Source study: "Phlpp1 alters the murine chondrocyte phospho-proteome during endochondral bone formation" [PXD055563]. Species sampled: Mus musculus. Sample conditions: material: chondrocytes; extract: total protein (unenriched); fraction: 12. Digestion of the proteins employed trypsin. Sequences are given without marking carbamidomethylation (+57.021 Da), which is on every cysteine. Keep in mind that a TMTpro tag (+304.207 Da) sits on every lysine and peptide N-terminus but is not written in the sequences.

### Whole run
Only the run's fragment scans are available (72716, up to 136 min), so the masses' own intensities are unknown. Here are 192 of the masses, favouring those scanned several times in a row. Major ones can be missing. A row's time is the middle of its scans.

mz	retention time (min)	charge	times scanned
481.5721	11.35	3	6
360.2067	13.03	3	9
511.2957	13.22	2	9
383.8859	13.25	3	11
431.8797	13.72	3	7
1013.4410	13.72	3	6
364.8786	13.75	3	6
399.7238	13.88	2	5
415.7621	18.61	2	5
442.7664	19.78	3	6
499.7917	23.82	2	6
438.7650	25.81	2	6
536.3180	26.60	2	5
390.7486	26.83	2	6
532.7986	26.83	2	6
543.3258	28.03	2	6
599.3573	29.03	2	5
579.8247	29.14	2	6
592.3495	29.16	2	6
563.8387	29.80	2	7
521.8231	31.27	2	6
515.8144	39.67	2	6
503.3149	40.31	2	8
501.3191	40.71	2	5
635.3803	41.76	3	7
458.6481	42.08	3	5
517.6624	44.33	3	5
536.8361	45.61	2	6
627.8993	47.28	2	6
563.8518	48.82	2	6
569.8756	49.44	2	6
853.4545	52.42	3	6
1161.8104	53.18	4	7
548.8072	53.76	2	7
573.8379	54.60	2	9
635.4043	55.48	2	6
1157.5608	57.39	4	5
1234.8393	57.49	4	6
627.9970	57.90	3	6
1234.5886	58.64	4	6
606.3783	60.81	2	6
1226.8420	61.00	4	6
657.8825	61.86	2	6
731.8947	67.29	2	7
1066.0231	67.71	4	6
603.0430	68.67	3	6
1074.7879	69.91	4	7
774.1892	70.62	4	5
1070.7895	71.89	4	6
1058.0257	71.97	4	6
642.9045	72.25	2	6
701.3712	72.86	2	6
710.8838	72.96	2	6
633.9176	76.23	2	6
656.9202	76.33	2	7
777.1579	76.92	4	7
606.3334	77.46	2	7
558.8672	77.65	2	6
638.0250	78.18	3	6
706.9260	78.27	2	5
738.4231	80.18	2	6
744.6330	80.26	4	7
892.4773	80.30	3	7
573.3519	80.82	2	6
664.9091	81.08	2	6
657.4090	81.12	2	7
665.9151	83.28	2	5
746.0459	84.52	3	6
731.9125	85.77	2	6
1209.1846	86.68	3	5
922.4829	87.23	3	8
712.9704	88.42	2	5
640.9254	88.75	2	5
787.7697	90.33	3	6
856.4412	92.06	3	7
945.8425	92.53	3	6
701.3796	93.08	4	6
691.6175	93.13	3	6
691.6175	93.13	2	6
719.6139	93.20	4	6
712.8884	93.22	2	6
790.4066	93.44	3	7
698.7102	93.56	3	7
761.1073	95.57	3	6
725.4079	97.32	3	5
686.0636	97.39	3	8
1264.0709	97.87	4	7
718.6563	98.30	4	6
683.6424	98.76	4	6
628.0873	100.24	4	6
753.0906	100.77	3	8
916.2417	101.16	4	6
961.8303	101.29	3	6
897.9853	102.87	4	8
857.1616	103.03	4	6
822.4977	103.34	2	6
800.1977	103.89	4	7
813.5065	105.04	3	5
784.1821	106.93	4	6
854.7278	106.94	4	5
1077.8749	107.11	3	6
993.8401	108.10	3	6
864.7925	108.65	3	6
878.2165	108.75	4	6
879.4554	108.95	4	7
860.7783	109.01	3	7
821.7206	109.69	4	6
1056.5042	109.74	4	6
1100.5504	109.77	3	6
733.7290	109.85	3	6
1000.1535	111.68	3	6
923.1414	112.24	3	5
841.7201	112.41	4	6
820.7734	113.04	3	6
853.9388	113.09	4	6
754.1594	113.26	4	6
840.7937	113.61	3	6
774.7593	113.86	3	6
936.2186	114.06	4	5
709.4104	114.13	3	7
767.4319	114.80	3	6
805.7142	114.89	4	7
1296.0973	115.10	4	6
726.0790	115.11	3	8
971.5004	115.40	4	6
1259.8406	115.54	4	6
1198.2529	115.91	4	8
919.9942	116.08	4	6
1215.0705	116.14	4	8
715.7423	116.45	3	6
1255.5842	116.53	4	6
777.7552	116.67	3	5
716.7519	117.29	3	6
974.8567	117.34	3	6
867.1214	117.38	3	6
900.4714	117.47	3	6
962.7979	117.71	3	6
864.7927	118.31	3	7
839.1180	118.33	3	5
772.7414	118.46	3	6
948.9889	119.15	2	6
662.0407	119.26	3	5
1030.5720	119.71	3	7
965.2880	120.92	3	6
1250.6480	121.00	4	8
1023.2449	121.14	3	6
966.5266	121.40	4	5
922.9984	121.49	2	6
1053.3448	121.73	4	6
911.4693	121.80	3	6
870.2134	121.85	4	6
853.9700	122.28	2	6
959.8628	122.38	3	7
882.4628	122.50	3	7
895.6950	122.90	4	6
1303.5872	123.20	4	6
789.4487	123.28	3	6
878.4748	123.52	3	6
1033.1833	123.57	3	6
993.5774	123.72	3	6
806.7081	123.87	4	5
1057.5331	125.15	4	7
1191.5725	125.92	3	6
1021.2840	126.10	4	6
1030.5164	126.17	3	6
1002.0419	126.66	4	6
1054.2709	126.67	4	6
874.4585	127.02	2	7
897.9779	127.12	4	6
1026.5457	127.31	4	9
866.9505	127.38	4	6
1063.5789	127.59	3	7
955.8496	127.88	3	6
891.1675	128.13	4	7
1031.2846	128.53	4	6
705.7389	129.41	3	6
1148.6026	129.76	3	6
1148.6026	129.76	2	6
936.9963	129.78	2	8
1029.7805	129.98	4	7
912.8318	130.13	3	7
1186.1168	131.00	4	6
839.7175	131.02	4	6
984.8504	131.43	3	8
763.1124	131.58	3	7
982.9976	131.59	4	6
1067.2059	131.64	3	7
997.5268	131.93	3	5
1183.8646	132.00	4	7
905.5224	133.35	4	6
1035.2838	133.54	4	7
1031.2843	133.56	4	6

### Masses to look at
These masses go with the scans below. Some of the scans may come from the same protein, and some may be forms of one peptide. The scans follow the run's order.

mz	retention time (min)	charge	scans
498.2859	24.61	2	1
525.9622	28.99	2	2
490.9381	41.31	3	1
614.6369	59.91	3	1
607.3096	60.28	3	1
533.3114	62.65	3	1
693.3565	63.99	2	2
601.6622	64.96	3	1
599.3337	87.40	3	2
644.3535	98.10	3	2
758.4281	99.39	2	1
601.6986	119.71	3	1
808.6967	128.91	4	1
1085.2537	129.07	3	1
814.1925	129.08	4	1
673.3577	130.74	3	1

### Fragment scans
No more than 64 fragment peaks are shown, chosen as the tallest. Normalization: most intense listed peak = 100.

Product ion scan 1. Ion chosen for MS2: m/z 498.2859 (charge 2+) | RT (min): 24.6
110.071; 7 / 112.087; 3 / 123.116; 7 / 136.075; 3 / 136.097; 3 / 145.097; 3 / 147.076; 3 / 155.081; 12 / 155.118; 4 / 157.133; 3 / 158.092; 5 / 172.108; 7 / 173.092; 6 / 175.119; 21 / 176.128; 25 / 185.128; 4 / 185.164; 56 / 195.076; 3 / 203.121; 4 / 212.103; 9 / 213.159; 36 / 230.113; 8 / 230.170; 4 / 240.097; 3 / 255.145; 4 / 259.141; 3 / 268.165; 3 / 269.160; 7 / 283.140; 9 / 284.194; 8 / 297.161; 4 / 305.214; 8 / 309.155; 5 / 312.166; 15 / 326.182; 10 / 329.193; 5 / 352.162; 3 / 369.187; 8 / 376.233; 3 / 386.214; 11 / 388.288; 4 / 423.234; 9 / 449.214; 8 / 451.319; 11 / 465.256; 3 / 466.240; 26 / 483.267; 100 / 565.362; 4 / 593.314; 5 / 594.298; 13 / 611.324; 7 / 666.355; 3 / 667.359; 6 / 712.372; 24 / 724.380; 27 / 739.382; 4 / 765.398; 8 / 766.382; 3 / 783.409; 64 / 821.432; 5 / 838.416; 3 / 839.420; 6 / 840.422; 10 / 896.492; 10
Plausible peptides: no confident match

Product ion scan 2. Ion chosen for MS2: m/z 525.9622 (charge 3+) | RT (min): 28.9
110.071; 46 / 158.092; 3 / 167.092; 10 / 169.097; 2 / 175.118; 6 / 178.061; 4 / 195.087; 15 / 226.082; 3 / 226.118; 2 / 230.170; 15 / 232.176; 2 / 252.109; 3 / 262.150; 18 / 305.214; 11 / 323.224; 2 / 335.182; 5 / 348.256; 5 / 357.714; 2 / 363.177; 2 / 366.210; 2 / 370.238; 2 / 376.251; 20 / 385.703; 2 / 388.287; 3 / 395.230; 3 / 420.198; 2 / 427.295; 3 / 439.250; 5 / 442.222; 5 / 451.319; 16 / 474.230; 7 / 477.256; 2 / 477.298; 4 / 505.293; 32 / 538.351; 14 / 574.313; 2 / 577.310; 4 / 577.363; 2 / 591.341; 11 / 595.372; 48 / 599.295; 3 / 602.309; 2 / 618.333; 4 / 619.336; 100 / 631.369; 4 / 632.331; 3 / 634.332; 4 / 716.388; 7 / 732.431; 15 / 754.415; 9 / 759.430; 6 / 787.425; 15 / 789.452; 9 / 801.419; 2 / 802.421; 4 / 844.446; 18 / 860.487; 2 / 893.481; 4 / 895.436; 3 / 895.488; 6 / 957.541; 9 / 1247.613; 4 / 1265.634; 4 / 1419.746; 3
Plausible peptides:
  AENPAGHGSK (very strong, 99%)
Protein: Polymerase delta-interacting protein 2 (Poldip2, Q91VA6)
Matched peaks: 451.319 y(1) +K, 538.351 y(2) +S, 595.372 y(3) +G, 732.431 y(4) +H, 789.452 y(5) +G, 395.230 y(5)++, 860.487 y(6) +A, 957.541 y(7) +P, 376.251 b(1) +A, 505.293 b(2) +E, 619.336 b(3) +N, 716.388 b(4) +P, 787.425 b(5) +A, 844.446 b(6) +G, 577.363 y(3)-H2O, 357.714 y(4)-H2O++, 602.309 b(3)-NH3, 348.256 a(1), 477.298 a(2), 591.341 a(3), 759.430 a(5), 167.092 int GH-CO, 169.097 int PA, 195.087 int GH, 226.118 int PAG, 252.109 int GHG, 363.177 int PAGH, 420.198 int PAGHG, 110.071 Imm-H, 305.214 tag ion

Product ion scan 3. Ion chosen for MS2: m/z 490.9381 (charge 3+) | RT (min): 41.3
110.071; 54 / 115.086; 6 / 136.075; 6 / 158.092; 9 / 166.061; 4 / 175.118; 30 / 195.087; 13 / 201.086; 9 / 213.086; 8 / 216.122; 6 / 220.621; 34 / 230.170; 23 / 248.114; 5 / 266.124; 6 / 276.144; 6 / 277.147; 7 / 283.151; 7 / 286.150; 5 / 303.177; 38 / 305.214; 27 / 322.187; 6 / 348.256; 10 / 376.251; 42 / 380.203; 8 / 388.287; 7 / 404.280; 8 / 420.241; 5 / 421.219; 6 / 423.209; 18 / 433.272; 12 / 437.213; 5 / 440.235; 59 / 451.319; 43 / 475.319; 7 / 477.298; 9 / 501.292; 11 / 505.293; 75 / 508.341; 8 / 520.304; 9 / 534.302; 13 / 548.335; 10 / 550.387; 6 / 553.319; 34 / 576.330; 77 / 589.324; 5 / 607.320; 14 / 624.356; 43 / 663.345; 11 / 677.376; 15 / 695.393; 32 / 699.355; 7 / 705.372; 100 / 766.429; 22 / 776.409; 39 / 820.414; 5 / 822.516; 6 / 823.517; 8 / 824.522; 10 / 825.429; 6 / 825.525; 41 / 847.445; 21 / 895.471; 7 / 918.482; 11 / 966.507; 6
Plausible peptides:
  AEAEAAAIHGAR (very strong, 99%)
Protein: RNA-binding protein 26 (Rbm26, Q6NZN0)
Matched peaks: 175.118 y(1) +R, 303.177 y(3) +GA, 440.235 y(4) +H, 220.621 y(4)++, 553.319 y(5) +I, 624.356 y(6) +A, 695.393 y(7) +A, 766.429 y(8) +A, 895.471 y(9) +E, 966.507 y(10) +A, 376.251 b(1) +A, 505.293 b(2) +E, 576.330 b(3) +A, 705.372 b(4) +E, 776.409 b(5) +A, 847.445 b(6) +A, 918.482 b(7) +A, 158.092 y(1)-NH3, 286.150 y(3)-NH3, 423.209 y(4)-NH3, 348.256 a(1), 477.298 a(2), 548.335 a(3), 677.376 a(4), 195.087 int HG, 201.086 int EA, 266.124 int HGA, 322.187 int AIH, 110.071 Imm-H, 305.214 tag ion

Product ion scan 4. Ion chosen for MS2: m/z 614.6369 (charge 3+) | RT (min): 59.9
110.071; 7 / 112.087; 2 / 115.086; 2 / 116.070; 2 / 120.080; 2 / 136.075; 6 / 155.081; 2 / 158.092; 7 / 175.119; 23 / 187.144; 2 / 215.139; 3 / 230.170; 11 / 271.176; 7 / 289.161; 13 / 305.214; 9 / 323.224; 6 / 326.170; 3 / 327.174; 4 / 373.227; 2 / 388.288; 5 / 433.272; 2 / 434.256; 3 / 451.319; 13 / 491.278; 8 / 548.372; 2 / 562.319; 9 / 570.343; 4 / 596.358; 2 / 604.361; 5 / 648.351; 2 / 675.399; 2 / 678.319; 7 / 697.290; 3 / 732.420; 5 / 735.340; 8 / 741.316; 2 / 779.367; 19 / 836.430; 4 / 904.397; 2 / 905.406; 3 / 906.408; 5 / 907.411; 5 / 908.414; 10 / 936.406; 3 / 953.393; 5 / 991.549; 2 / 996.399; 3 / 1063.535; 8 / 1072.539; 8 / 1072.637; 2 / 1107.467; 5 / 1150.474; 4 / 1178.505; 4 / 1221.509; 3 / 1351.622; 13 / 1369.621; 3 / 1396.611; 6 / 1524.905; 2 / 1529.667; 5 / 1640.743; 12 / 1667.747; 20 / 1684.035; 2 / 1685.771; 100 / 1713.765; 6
Plausible peptides:
  GEIAGPPDTPYEGGR with a sodium ion in place of a proton (+21.982 Da) (unlocalised) (strong, 90%)
Protein: Ubiquitin-conjugating enzyme E2 K (Ube2k, P61087)
Matched peaks: 175.119 y(1) +R, 289.161 y(3) +GG, 678.319 y(6) +PYE, 779.367 y(7) +T, 1351.622 y(13), 491.278 b(2) +GE, 604.361 b(3) +I, 675.399 b(4) +A, 732.420 b(5) +G, 1063.535 b(8) +PPD(+21.98), 158.092 y(1)-NH3, 996.399 y(9)-NH3, 1150.474 y(11)-NH3, 1221.509 y(12)-NH3, 112.087 Imm-R-NH3, 136.075 Imm-Y, 305.214 tag ion

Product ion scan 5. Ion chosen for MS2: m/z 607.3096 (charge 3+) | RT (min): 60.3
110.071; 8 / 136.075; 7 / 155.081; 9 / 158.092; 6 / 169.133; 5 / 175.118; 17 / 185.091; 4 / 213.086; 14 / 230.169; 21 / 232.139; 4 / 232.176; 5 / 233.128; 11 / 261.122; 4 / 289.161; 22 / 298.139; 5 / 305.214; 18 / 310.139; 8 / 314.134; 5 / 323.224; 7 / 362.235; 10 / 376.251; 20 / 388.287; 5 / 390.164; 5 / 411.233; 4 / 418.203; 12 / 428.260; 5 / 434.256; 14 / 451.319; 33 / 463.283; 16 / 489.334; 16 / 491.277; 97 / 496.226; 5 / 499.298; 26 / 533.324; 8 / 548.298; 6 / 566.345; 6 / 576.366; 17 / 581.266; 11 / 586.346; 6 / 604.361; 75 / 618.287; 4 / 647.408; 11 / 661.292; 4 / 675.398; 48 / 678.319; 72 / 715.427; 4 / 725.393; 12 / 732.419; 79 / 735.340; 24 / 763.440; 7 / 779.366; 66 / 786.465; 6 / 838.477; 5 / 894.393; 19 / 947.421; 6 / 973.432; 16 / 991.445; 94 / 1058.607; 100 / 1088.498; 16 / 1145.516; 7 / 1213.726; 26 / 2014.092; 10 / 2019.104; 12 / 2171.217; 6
Compared with scan 4, this peptide measures about 21.98 Da lighter. Recurring here: that scan's b(2), b(3), b(4), b(5), y(1), y(3), y(6) and y(7).
Plausible peptides:
  GEIAGPPDTPYEGGR (very strong, 99%)
Protein: Ubiquitin-conjugating enzyme E2 K (Ube2k, P61087)
Matched peaks: 175.118 y(1) +R, 232.139 y(2) +G, 289.161 y(3) +G, 418.203 y(4) +E, 581.266 y(5) +Y, 678.319 y(6) +P, 779.366 y(7) +T, 894.393 y(8) +D, 991.445 y(9) +P, 496.226 y(9)++, 1088.498 y(10) +P, 1145.516 y(11) +G, 362.235 b(1) +G, 491.277 b(2) +E, 604.361 b(3) +I, 675.398 b(4) +A, 732.419 b(5) +G, 158.092 y(1)-NH3, 661.292 y(6)-NH3, 973.432 y(9)-H2O, 586.346 b(3)-H2O, 463.283 a(2), 576.366 a(3), 155.081 int GP, 185.091 int PD-CO, 213.086 int PD, 233.128 int PY-CO, 261.122 int PY, 310.139 int PPD, 314.134 int PDT, 390.164 int PYE, 136.075 Imm-Y, 305.214 tag ion

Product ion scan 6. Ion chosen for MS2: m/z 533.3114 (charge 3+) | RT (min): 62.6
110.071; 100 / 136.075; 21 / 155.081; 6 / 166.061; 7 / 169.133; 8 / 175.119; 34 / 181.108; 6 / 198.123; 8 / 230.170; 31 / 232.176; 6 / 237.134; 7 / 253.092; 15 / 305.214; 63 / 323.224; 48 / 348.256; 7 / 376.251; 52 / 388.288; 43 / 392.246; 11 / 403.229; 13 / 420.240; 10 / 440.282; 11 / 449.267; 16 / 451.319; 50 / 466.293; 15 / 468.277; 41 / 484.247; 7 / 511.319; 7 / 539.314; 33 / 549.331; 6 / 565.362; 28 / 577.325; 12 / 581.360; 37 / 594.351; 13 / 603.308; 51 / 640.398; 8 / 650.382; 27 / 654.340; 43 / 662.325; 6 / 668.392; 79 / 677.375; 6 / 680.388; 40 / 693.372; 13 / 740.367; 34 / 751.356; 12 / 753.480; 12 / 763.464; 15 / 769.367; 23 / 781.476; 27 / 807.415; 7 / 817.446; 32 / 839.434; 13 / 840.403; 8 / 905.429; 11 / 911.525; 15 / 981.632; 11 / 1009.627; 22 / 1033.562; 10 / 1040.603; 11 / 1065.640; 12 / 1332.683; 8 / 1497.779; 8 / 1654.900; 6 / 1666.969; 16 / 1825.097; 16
Plausible peptides:
  YLSLHDNK (very strong, 99%)
Protein: WD repeat-containing protein 82 (Wdr82, Q8BFQ4)
Matched peaks: 451.319 y(1) +K, 565.362 y(2) +N, 680.388 y(3) +D, 817.446 y(4) +H, 468.277 b(1) +Y, 581.360 b(2) +L, 668.392 b(3) +S, 781.476 b(4) +L, 1033.562 b(6) +HD, 650.382 b(3)-H2O, 763.464 b(4)-H2O, 440.282 a(1), 640.398 a(3), 753.480 a(4), 110.071 Imm-H, 136.075 Imm-Y, 305.214 tag ion

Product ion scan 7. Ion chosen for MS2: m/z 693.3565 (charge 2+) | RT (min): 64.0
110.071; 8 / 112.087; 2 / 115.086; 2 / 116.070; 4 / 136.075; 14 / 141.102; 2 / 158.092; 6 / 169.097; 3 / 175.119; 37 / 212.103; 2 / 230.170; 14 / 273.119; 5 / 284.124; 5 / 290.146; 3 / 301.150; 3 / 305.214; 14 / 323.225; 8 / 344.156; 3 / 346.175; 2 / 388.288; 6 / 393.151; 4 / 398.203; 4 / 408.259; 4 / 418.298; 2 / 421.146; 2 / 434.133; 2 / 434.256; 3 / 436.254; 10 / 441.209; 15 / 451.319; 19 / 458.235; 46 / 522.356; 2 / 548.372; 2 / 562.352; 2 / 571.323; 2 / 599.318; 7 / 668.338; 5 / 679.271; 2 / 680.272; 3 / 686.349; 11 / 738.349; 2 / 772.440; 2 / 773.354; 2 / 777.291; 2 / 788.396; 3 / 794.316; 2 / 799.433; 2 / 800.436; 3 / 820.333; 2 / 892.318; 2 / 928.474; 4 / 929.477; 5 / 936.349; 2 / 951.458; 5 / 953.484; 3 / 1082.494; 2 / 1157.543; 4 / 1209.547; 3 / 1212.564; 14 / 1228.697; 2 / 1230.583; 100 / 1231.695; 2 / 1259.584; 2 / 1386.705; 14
Plausible peptides:
  MYSIEPADR (very strong, 99%)
Protein: Ubiquitin-like modifier-activating enzyme 6 (Uba6, Q8C7R4)
Matched peaks: 175.119 y(1) +R, 290.146 y(2) +D, 458.235 y(4) +PA, 436.254 b(1) +M, 599.318 b(2) +Y, 686.349 b(3) +S, 799.433 b(4) +I, 928.474 b(5) +E, 158.092 y(1)-NH3, 273.119 y(2)-NH3, 344.156 y(3)-NH3, 441.209 y(4)-NH3, 668.338 b(3)-H2O, 408.259 a(1), 571.323 a(2), 284.124 int PAD, 112.087 Imm-R-NH3, 136.075 Imm-Y, 305.214 tag ion

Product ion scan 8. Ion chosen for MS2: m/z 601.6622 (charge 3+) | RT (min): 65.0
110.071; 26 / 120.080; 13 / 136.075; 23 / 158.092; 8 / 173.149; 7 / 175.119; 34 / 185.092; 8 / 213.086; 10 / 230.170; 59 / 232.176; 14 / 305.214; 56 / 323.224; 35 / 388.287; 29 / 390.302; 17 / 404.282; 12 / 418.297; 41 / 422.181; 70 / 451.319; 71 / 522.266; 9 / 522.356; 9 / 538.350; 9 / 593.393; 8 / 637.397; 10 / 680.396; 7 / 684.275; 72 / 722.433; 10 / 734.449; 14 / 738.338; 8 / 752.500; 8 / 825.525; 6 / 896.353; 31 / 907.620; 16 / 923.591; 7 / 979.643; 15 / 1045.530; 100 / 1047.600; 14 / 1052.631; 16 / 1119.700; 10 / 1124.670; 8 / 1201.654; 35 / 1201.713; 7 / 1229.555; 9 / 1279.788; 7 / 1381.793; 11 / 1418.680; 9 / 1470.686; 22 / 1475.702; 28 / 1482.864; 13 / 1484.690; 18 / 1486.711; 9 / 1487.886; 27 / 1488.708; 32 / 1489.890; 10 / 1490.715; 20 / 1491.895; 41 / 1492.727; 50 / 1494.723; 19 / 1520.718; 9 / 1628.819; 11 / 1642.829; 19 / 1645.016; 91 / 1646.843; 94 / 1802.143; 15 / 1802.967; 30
Plausible peptides:
  LGKPDFDCSR (very strong, 98%)
Protein: FAD-linked sulfhydryl oxidase ALR (Gfer, P56213)
Matched peaks: 175.119 y(1) +R, 422.181 y(3) +CS, 684.275 y(5) +FD, 896.353 y(7) +PD, 418.297 b(1) +L, 907.620 b(3) +GK, 1119.700 b(5) +PD, 1381.793 b(7) +FD, 158.092 y(1)-NH3, 390.302 a(1), 1802.967 parent, 120.080 Imm-F, 305.214 tag ion

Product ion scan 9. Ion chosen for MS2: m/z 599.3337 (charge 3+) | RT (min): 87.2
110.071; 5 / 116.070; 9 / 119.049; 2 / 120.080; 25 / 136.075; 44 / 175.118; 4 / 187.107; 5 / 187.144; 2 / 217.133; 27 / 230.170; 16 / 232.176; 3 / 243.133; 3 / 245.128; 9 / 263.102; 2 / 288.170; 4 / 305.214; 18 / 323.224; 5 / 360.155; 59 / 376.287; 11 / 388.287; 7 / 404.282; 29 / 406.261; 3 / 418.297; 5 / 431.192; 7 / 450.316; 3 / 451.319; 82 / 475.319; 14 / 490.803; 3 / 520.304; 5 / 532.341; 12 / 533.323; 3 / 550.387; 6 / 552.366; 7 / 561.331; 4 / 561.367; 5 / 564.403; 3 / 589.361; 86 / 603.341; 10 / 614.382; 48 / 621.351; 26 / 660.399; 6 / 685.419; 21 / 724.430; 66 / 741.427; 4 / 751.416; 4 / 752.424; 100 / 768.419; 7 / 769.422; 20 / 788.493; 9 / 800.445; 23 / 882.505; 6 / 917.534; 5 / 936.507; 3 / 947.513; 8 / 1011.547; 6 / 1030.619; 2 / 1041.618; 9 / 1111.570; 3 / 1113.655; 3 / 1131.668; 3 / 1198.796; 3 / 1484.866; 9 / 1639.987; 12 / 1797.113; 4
Plausible peptides:
  VAGGYPFDAYK (very strong, 99%)
Protein: Ubiquitin-like modifier-activating enzyme 6 (Uba6, Q8C7R4)
Matched peaks: 451.319 y(1) +K, 614.382 y(2) +Y, 685.419 y(3) +A, 800.445 y(4) +D, 947.513 y(5) +F, 404.282 b(1) +V, 475.319 b(2) +A, 532.341 b(3) +G, 589.361 b(4) +G, 752.424 b(5) +Y, 1111.570 b(8) +PFD, 376.287 a(1), 561.367 a(4), 724.430 a(5), 217.133 int PF-CO, 245.128 int PF, 263.102 int FD, 360.155 int PFD, 431.192 int PFDA, 120.080 Imm-F, 136.075 Imm-Y, 305.214 tag ion
Probably co-isolated: RVLDELTLTK, 3+, precursor 599.38. Ions: 552.366 y(2), 788.493 b(4), 917.534 b(5), 1030.619 b(6), 1131.668 b(7)

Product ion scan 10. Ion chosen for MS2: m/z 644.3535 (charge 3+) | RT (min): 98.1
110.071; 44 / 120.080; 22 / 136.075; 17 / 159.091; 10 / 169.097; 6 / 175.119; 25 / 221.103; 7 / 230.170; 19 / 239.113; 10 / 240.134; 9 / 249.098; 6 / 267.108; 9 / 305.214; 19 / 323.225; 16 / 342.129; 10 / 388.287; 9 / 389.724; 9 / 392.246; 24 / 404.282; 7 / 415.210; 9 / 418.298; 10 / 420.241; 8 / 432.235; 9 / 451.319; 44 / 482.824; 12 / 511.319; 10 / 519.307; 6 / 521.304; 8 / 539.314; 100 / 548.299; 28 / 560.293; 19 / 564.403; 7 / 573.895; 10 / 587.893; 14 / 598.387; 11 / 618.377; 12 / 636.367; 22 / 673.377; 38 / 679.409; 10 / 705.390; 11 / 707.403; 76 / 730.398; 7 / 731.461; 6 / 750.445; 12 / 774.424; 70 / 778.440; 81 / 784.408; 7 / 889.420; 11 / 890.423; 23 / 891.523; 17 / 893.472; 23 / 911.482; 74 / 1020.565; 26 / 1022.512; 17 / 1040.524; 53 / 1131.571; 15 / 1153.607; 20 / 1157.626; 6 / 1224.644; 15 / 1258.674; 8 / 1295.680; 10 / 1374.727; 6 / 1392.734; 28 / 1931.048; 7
Plausible peptides:
  SFPAAIEHTIQWAR (very strong, 99%)
Protein: Ubiquitin-like modifier-activating enzyme 6 (Uba6, Q8C7R4)
Matched peaks: 175.119 y(1) +R, 432.235 y(3) +WA, 560.293 y(4) +Q, 673.377 y(5) +I, 774.424 y(6) +T, 911.482 y(7) +H, 1040.524 y(8) +E, 1153.607 y(9) +I, 1224.644 y(10) +A, 1295.680 y(11) +A, 1392.734 y(12) +P, 392.246 b(1) +S, 539.314 b(2) +F, 636.367 b(3) +P, 707.403 b(4) +A, 778.440 b(5) +A, 891.523 b(6) +I, 1020.565 b(7) +E, 1157.626 b(8) +H, 1258.674 b(9) +T, 415.210 y(3)-NH3, 893.472 y(7)-H2O, 1022.512 y(8)-H2O, 1374.727 y(12)-H2O, 521.304 b(2)-H2O, 511.319 a(2), 679.409 a(4), 750.445 a(5), 1931.048 parent, 169.097 int PA, 221.103 int HT-H2O, 239.113 int HT, 240.134 int PAA, 249.098 int EH-H2O, 267.108 int EH, 110.071 Imm-H, 120.080 Imm-F, 159.091 Imm-W, 305.214 tag ion

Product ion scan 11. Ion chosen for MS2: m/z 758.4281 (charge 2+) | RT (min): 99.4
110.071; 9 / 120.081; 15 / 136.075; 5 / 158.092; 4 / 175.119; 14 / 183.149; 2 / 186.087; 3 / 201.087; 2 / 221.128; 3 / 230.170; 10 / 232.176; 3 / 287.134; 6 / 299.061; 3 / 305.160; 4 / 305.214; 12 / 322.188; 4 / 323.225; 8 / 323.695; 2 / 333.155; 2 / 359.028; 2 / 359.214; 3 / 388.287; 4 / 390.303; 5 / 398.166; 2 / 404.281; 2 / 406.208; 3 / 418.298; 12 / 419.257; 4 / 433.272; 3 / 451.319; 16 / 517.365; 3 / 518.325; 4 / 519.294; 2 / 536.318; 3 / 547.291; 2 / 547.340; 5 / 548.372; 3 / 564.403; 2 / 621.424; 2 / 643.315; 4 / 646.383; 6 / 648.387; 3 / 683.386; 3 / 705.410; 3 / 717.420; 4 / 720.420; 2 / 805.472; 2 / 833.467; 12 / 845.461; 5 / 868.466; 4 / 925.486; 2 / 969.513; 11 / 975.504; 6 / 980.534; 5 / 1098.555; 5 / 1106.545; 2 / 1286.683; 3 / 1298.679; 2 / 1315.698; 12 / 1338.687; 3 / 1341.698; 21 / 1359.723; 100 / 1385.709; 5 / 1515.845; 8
Plausible peptides:
  LETGQFLTFR (very strong, 99%)
Protein: Ubiquitin-like modifier-activating enzyme 6 (Uba6, Q8C7R4)
Matched peaks: 175.119 y(1) +R, 322.188 y(2) +F, 536.318 y(4) +LT, 683.386 y(5) +F, 868.466 y(7) +GQ, 969.513 y(8) +T, 1098.555 y(9) +E, 418.298 b(1) +L, 547.340 b(2) +E, 648.387 b(3) +T, 705.410 b(4) +G, 833.467 b(5) +Q, 980.534 b(6) +F, 158.092 y(1)-NH3, 305.160 y(2)-NH3, 406.208 y(3)-NH3, 519.294 y(4)-NH3, 390.303 a(1), 805.472 a(5), 1515.845 parent, 287.134 int TGQ, 333.155 int GQF, 120.081 Imm-F, 305.214 tag ion
Probably co-isolated: NVQAEEMVEFSSGLK, 3+, precursor 759.41. Ions: 451.319 y(1), 518.325 b(2), 564.403 y(2), 621.424 y(3), 646.383 b(3), 717.420 b(4), 975.504 b(6), 1106.545 b(7)

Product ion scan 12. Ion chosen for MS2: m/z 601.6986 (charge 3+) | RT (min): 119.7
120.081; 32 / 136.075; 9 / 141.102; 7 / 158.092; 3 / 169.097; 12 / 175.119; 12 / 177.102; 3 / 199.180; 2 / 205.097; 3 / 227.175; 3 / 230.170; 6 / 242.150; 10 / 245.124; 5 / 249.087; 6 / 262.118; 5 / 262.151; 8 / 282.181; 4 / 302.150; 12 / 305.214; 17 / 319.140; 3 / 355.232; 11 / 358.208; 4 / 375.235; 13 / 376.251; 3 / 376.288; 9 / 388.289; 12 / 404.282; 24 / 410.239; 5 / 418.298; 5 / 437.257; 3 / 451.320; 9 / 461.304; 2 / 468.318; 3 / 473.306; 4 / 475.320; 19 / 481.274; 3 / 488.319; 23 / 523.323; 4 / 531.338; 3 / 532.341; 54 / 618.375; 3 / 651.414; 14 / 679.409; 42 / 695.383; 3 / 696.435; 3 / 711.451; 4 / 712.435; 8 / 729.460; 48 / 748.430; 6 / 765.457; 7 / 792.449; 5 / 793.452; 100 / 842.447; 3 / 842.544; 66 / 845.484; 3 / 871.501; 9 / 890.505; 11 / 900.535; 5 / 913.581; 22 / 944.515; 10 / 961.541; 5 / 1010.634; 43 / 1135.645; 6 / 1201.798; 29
Plausible peptides:
  VAGFNPALQLILSR (very strong, 99%)
Protein: Torsin-1A-interacting protein 2, isoform IFRG15 (Tor1aip2, Q9ER81)
Matched peaks: 175.119 y(1) +R, 262.151 y(2) +S, 375.235 y(3) +L, 488.319 y(4) +I, 729.460 y(6) +QL, 842.544 y(7) +L, 913.581 y(8) +A, 1010.634 y(9) +P, 404.282 b(1) +V, 475.320 b(2) +A, 532.341 b(3) +G, 679.409 b(4) +F, 793.452 b(5) +N, 890.505 b(6) +P, 961.541 b(7) +A, 158.092 y(1)-NH3, 245.124 y(2)-NH3, 358.208 y(3)-NH3, 711.451 y(6)-H2O, 712.435 y(6)-NH3, 944.515 b(7)-NH3, 376.288 a(1), 651.414 a(4), 765.457 a(5), 141.102 int PA-CO, 169.097 int PA, 177.102 int GF-CO, 199.180 int LI-CO, 205.097 int GF, 227.175 int LI, 242.150 int LQ, 262.118 int FN, 282.181 int PAL, 319.140 int GFN, 355.232 int LQL, 410.239 int PALQ, 468.318 int LQLI, 523.323 int PALQL, 120.081 Imm-F, 305.214 tag ion

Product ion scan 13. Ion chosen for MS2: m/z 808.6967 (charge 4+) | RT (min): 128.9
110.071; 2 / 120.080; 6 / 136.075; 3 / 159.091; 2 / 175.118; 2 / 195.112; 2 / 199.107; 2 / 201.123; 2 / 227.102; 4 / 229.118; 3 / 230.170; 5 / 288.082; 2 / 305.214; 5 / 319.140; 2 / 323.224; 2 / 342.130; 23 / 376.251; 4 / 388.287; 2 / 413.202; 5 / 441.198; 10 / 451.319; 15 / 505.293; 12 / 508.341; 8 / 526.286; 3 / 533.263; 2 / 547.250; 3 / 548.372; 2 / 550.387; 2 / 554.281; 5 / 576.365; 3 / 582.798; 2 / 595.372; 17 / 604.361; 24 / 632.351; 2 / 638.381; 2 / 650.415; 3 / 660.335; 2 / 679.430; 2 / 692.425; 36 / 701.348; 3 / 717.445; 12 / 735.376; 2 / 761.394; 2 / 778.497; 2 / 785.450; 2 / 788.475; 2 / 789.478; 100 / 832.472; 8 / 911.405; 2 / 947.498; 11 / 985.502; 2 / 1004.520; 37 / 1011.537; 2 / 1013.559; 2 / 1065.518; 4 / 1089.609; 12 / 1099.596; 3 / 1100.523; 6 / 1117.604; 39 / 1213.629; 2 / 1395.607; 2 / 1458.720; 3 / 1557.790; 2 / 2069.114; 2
Plausible peptides:
  AEVLDDGLPEDVLFGNLDLLPPSGK (very strong, 99%)
Protein: Cell cycle and apoptosis regulator protein 2 (Ccar2, Q8VDP4)
Matched peaks: 451.319 y(1) +K, 508.341 y(2) +G, 595.372 y(3) +S, 692.425 y(4) +P, 789.478 y(5) +P, 376.251 b(1) +A, 505.293 b(2) +E, 604.361 b(3) +V, 717.445 b(4) +L, 832.472 b(5) +D, 947.498 b(6) +D, 1004.520 b(7) +G, 1117.604 b(8) +L, 1458.720 b(11) +PED, 1557.790 b(12) +V, 1099.596 b(8)-H2O, 576.365 a(3), 1089.609 a(8), 195.112 int PP, 199.107 int PE-CO, 201.123 int EV-CO, 227.102 int PE, 229.118 int EV, 288.082 int DDG, 319.140 int FGN, 342.130 int PED, 441.198 int PEDV, 554.281 int PEDVL, 701.348 int PEDVLF, 120.080 Imm-F, 305.214 tag ion

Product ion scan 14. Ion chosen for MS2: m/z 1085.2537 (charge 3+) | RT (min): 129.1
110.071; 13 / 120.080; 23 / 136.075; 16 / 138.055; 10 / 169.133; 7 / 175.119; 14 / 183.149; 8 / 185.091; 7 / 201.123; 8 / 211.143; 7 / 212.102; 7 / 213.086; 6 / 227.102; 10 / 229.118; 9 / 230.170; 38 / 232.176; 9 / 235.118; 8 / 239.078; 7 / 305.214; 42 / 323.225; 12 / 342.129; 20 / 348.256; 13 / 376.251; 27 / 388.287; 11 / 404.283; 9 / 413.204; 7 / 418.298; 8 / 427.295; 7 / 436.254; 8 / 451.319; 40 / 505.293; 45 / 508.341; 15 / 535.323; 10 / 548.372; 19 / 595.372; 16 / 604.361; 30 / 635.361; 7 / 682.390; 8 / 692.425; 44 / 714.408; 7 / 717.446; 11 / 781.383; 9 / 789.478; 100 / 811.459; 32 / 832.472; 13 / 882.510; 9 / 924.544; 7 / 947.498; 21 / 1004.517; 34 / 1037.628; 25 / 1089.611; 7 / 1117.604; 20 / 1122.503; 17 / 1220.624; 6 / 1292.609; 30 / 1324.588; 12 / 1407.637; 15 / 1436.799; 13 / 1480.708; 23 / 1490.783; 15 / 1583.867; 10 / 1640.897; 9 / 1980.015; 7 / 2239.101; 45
Compared with scan 13, this peptide measures about 21.98 Da heavier. The peaks in common include scan 13's b(6), b(7), b(8), y(1), y(2), y(3), y(4) and y(5).
Plausible peptides:
  AEVLDDGLPEDVLFGNLDLLPPSGK and a sodium ion in place of a proton (+21.982 Da), position not fixed by the fragments (strong, 90%)
Protein: Cell cycle and apoptosis regulator protein 2 (Ccar2, Q8VDP4)
Matched peaks: 451.319 y(1) +K, 508.341 y(2) +G, 595.372 y(3) +S, 692.425 y(4) +P, 789.478 y(5) +P, 1436.799 y(11), 1583.867 y(12) +F, 376.251 b(1) +A, 505.293 b(2) +E, 604.361 b(3) +V, 717.446 b(4) +L, 832.472 b(5) +D, 947.498 b(6) +D, 1004.517 b(7) +G, 1117.604 b(8) +L, 2239.101 b(18), 348.256 a(1), 1089.611 a(8), 183.149 int LP-CO, 185.091 int PS, 201.123 int EV-CO, 211.143 int LP, 227.102 int PE, 229.118 int EV, 342.129 int PED, 120.080 Imm-F, 305.214 tag ion

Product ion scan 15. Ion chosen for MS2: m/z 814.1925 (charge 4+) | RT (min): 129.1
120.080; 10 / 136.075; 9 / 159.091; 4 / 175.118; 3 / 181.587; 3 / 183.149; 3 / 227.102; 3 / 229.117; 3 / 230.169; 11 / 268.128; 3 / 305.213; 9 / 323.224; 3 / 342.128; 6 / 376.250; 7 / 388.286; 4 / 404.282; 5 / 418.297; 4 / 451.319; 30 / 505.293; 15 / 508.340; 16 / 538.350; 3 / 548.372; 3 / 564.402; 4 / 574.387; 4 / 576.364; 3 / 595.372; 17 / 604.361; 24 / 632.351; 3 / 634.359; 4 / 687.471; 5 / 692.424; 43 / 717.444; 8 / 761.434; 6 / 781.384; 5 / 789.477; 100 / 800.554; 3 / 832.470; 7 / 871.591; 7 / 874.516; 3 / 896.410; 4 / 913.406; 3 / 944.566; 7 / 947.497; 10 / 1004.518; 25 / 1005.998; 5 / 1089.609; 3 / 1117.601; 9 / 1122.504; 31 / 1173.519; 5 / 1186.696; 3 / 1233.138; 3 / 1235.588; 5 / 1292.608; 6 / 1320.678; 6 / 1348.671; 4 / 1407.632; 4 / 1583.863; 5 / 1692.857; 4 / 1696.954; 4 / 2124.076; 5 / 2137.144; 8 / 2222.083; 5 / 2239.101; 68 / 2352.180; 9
Same neutral mass as scan 14, in a different charge state and at about the same time. A modification may sit on another residue here, which would move the fragments between the two sites. Shared peaks include that scan's b(7), b(8), b(18), y(1), y(2), y(3), y(4) and y(5).
Plausible peptides:
  AEVLDDGLPEDVLFGNLDLLPPSGK, carrying a sodium ion in place of a proton (+21.982 Da) at an undetermined site (strong, 90%)
Protein: Cell cycle and apoptosis regulator protein 2 (Ccar2, Q8VDP4)
Matched peaks: 451.319 y(1) +K, 508.340 y(2) +G, 595.372 y(3) +S, 692.424 y(4) +P, 789.477 y(5) +P, 2137.144 y(17), 376.250 b(1) +A, 505.293 b(2) +E, 604.361 b(3) +V, 717.444 b(4) +L, 832.470 b(5) +D, 947.497 b(6) +D, 1004.518 b(7) +G, 1117.601 b(8) +L, 1692.857 b(13), 2124.076 b(17), 2239.101 b(18) +D, 2352.180 b(19) +L, 2222.083 b(18)-NH3, 576.364 a(3), 1089.609 a(8), 229.117 int EV, 120.080 Imm-F, 305.213 tag ion

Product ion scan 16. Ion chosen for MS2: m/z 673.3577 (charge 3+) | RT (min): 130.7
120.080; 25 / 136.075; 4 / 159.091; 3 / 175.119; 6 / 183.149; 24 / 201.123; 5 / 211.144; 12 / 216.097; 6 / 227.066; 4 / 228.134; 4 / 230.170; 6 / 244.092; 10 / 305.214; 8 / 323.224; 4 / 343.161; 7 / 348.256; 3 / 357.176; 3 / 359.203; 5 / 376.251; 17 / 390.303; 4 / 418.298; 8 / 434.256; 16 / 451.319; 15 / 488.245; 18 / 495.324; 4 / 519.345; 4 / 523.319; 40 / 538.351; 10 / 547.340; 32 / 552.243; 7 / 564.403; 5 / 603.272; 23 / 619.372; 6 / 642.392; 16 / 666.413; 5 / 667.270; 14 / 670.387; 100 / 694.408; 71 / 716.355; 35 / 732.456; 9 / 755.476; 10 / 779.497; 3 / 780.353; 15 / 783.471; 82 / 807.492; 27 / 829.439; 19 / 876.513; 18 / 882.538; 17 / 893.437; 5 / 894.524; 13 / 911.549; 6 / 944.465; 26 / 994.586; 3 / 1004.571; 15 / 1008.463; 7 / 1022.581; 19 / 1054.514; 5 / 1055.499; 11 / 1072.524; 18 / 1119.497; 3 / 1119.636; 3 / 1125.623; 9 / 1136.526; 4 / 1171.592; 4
Plausible peptides:
  AFFLVQDIIDETM(+15.99)R (very strong, 99%)
Protein: Macrophage colony-stimulating factor 1 (Csf1, P07141)
Matched peaks: 175.119 y(1) +R, 552.243 y(4) +ETM(+15.99), 667.270 y(5) +D, 780.353 y(6) +I, 893.437 y(7) +I, 1008.463 y(8) +D, 1136.526 y(9) +Q, 376.251 b(1) +A, 523.319 b(2) +F, 670.387 b(3) +F, 783.471 b(4) +L, 882.538 b(5) +V, 1125.623 b(7) +QD, 359.203 y(3)-CH4SO, 488.245 y(4)-CH4SO, 603.272 y(5)-CH4SO, 716.355 y(6)-CH4SO, 829.439 y(7)-CH4SO, 944.465 y(8)-CH4SO, 1072.524 y(9)-CH4SO, 1119.497 y(9)-NH3, 1171.592 y(10)-CH4SO, 348.256 a(1), 495.324 a(2), 642.392 a(3), 755.476 a(4), 343.161 int VQD, 357.176 int QDI, 120.080 Imm-F, 305.214 tag ion

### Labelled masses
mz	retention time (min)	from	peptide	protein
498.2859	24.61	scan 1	unlabelled	-
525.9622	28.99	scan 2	AENPAGHGSK	Poldip2
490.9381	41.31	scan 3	AEAEAAAIHGAR	Rbm26
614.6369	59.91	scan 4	GEIAGPPDTPYEGGR with a sodium ion in place of a proton (+21.982 Da); the site is not settled	Ube2k
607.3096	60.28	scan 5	GEIAGPPDTPYEGGR	Ube2k
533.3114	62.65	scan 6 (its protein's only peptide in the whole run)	YLSLHDNK	Wdr82 (rests on one peptide)
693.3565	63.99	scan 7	MYSIEPADR	Uba6
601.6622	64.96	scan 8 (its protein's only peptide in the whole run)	LGKPDFDCSR	Gfer (rests on one peptide)
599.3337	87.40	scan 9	VAGGYPFDAYK	Uba6
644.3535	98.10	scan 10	SFPAAIEHTIQWAR	Uba6
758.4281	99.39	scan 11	LETGQFLTFR	Uba6
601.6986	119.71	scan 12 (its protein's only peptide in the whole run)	VAGFNPALQLILSR	Tor1aip2 (rests on one peptide)
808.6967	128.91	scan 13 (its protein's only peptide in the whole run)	AEVLDDGLPEDVLFGNLDLLPPSGK	Ccar2 (rests on one peptide)
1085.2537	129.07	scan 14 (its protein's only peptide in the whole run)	AEVLDDGLPEDVLFGNLDLLPPSGK with a sodium ion in place of a proton (+21.982 Da); the site is not settled	Ccar2 (rests on one peptide)
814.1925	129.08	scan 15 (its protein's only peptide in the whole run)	AEVLDDGLPEDVLFGNLDLLPPSGK and a sodium ion in place of a proton (+21.982 Da), position not fixed by the fragments	Ccar2 (rests on one peptide)
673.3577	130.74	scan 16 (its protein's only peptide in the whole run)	AFFLVQDIIDETM(+15.99)R	Csf1 (rests on one peptide)

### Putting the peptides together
- Scans 7, 9, 10 and 11: 4 peptides of Ubiquitin-like modifier-activating enzyme 6 (Uba6, Q8C7R4). These scans cover residues 239-248, 629-642, 872-880 and 912-922 of its 1053 residues.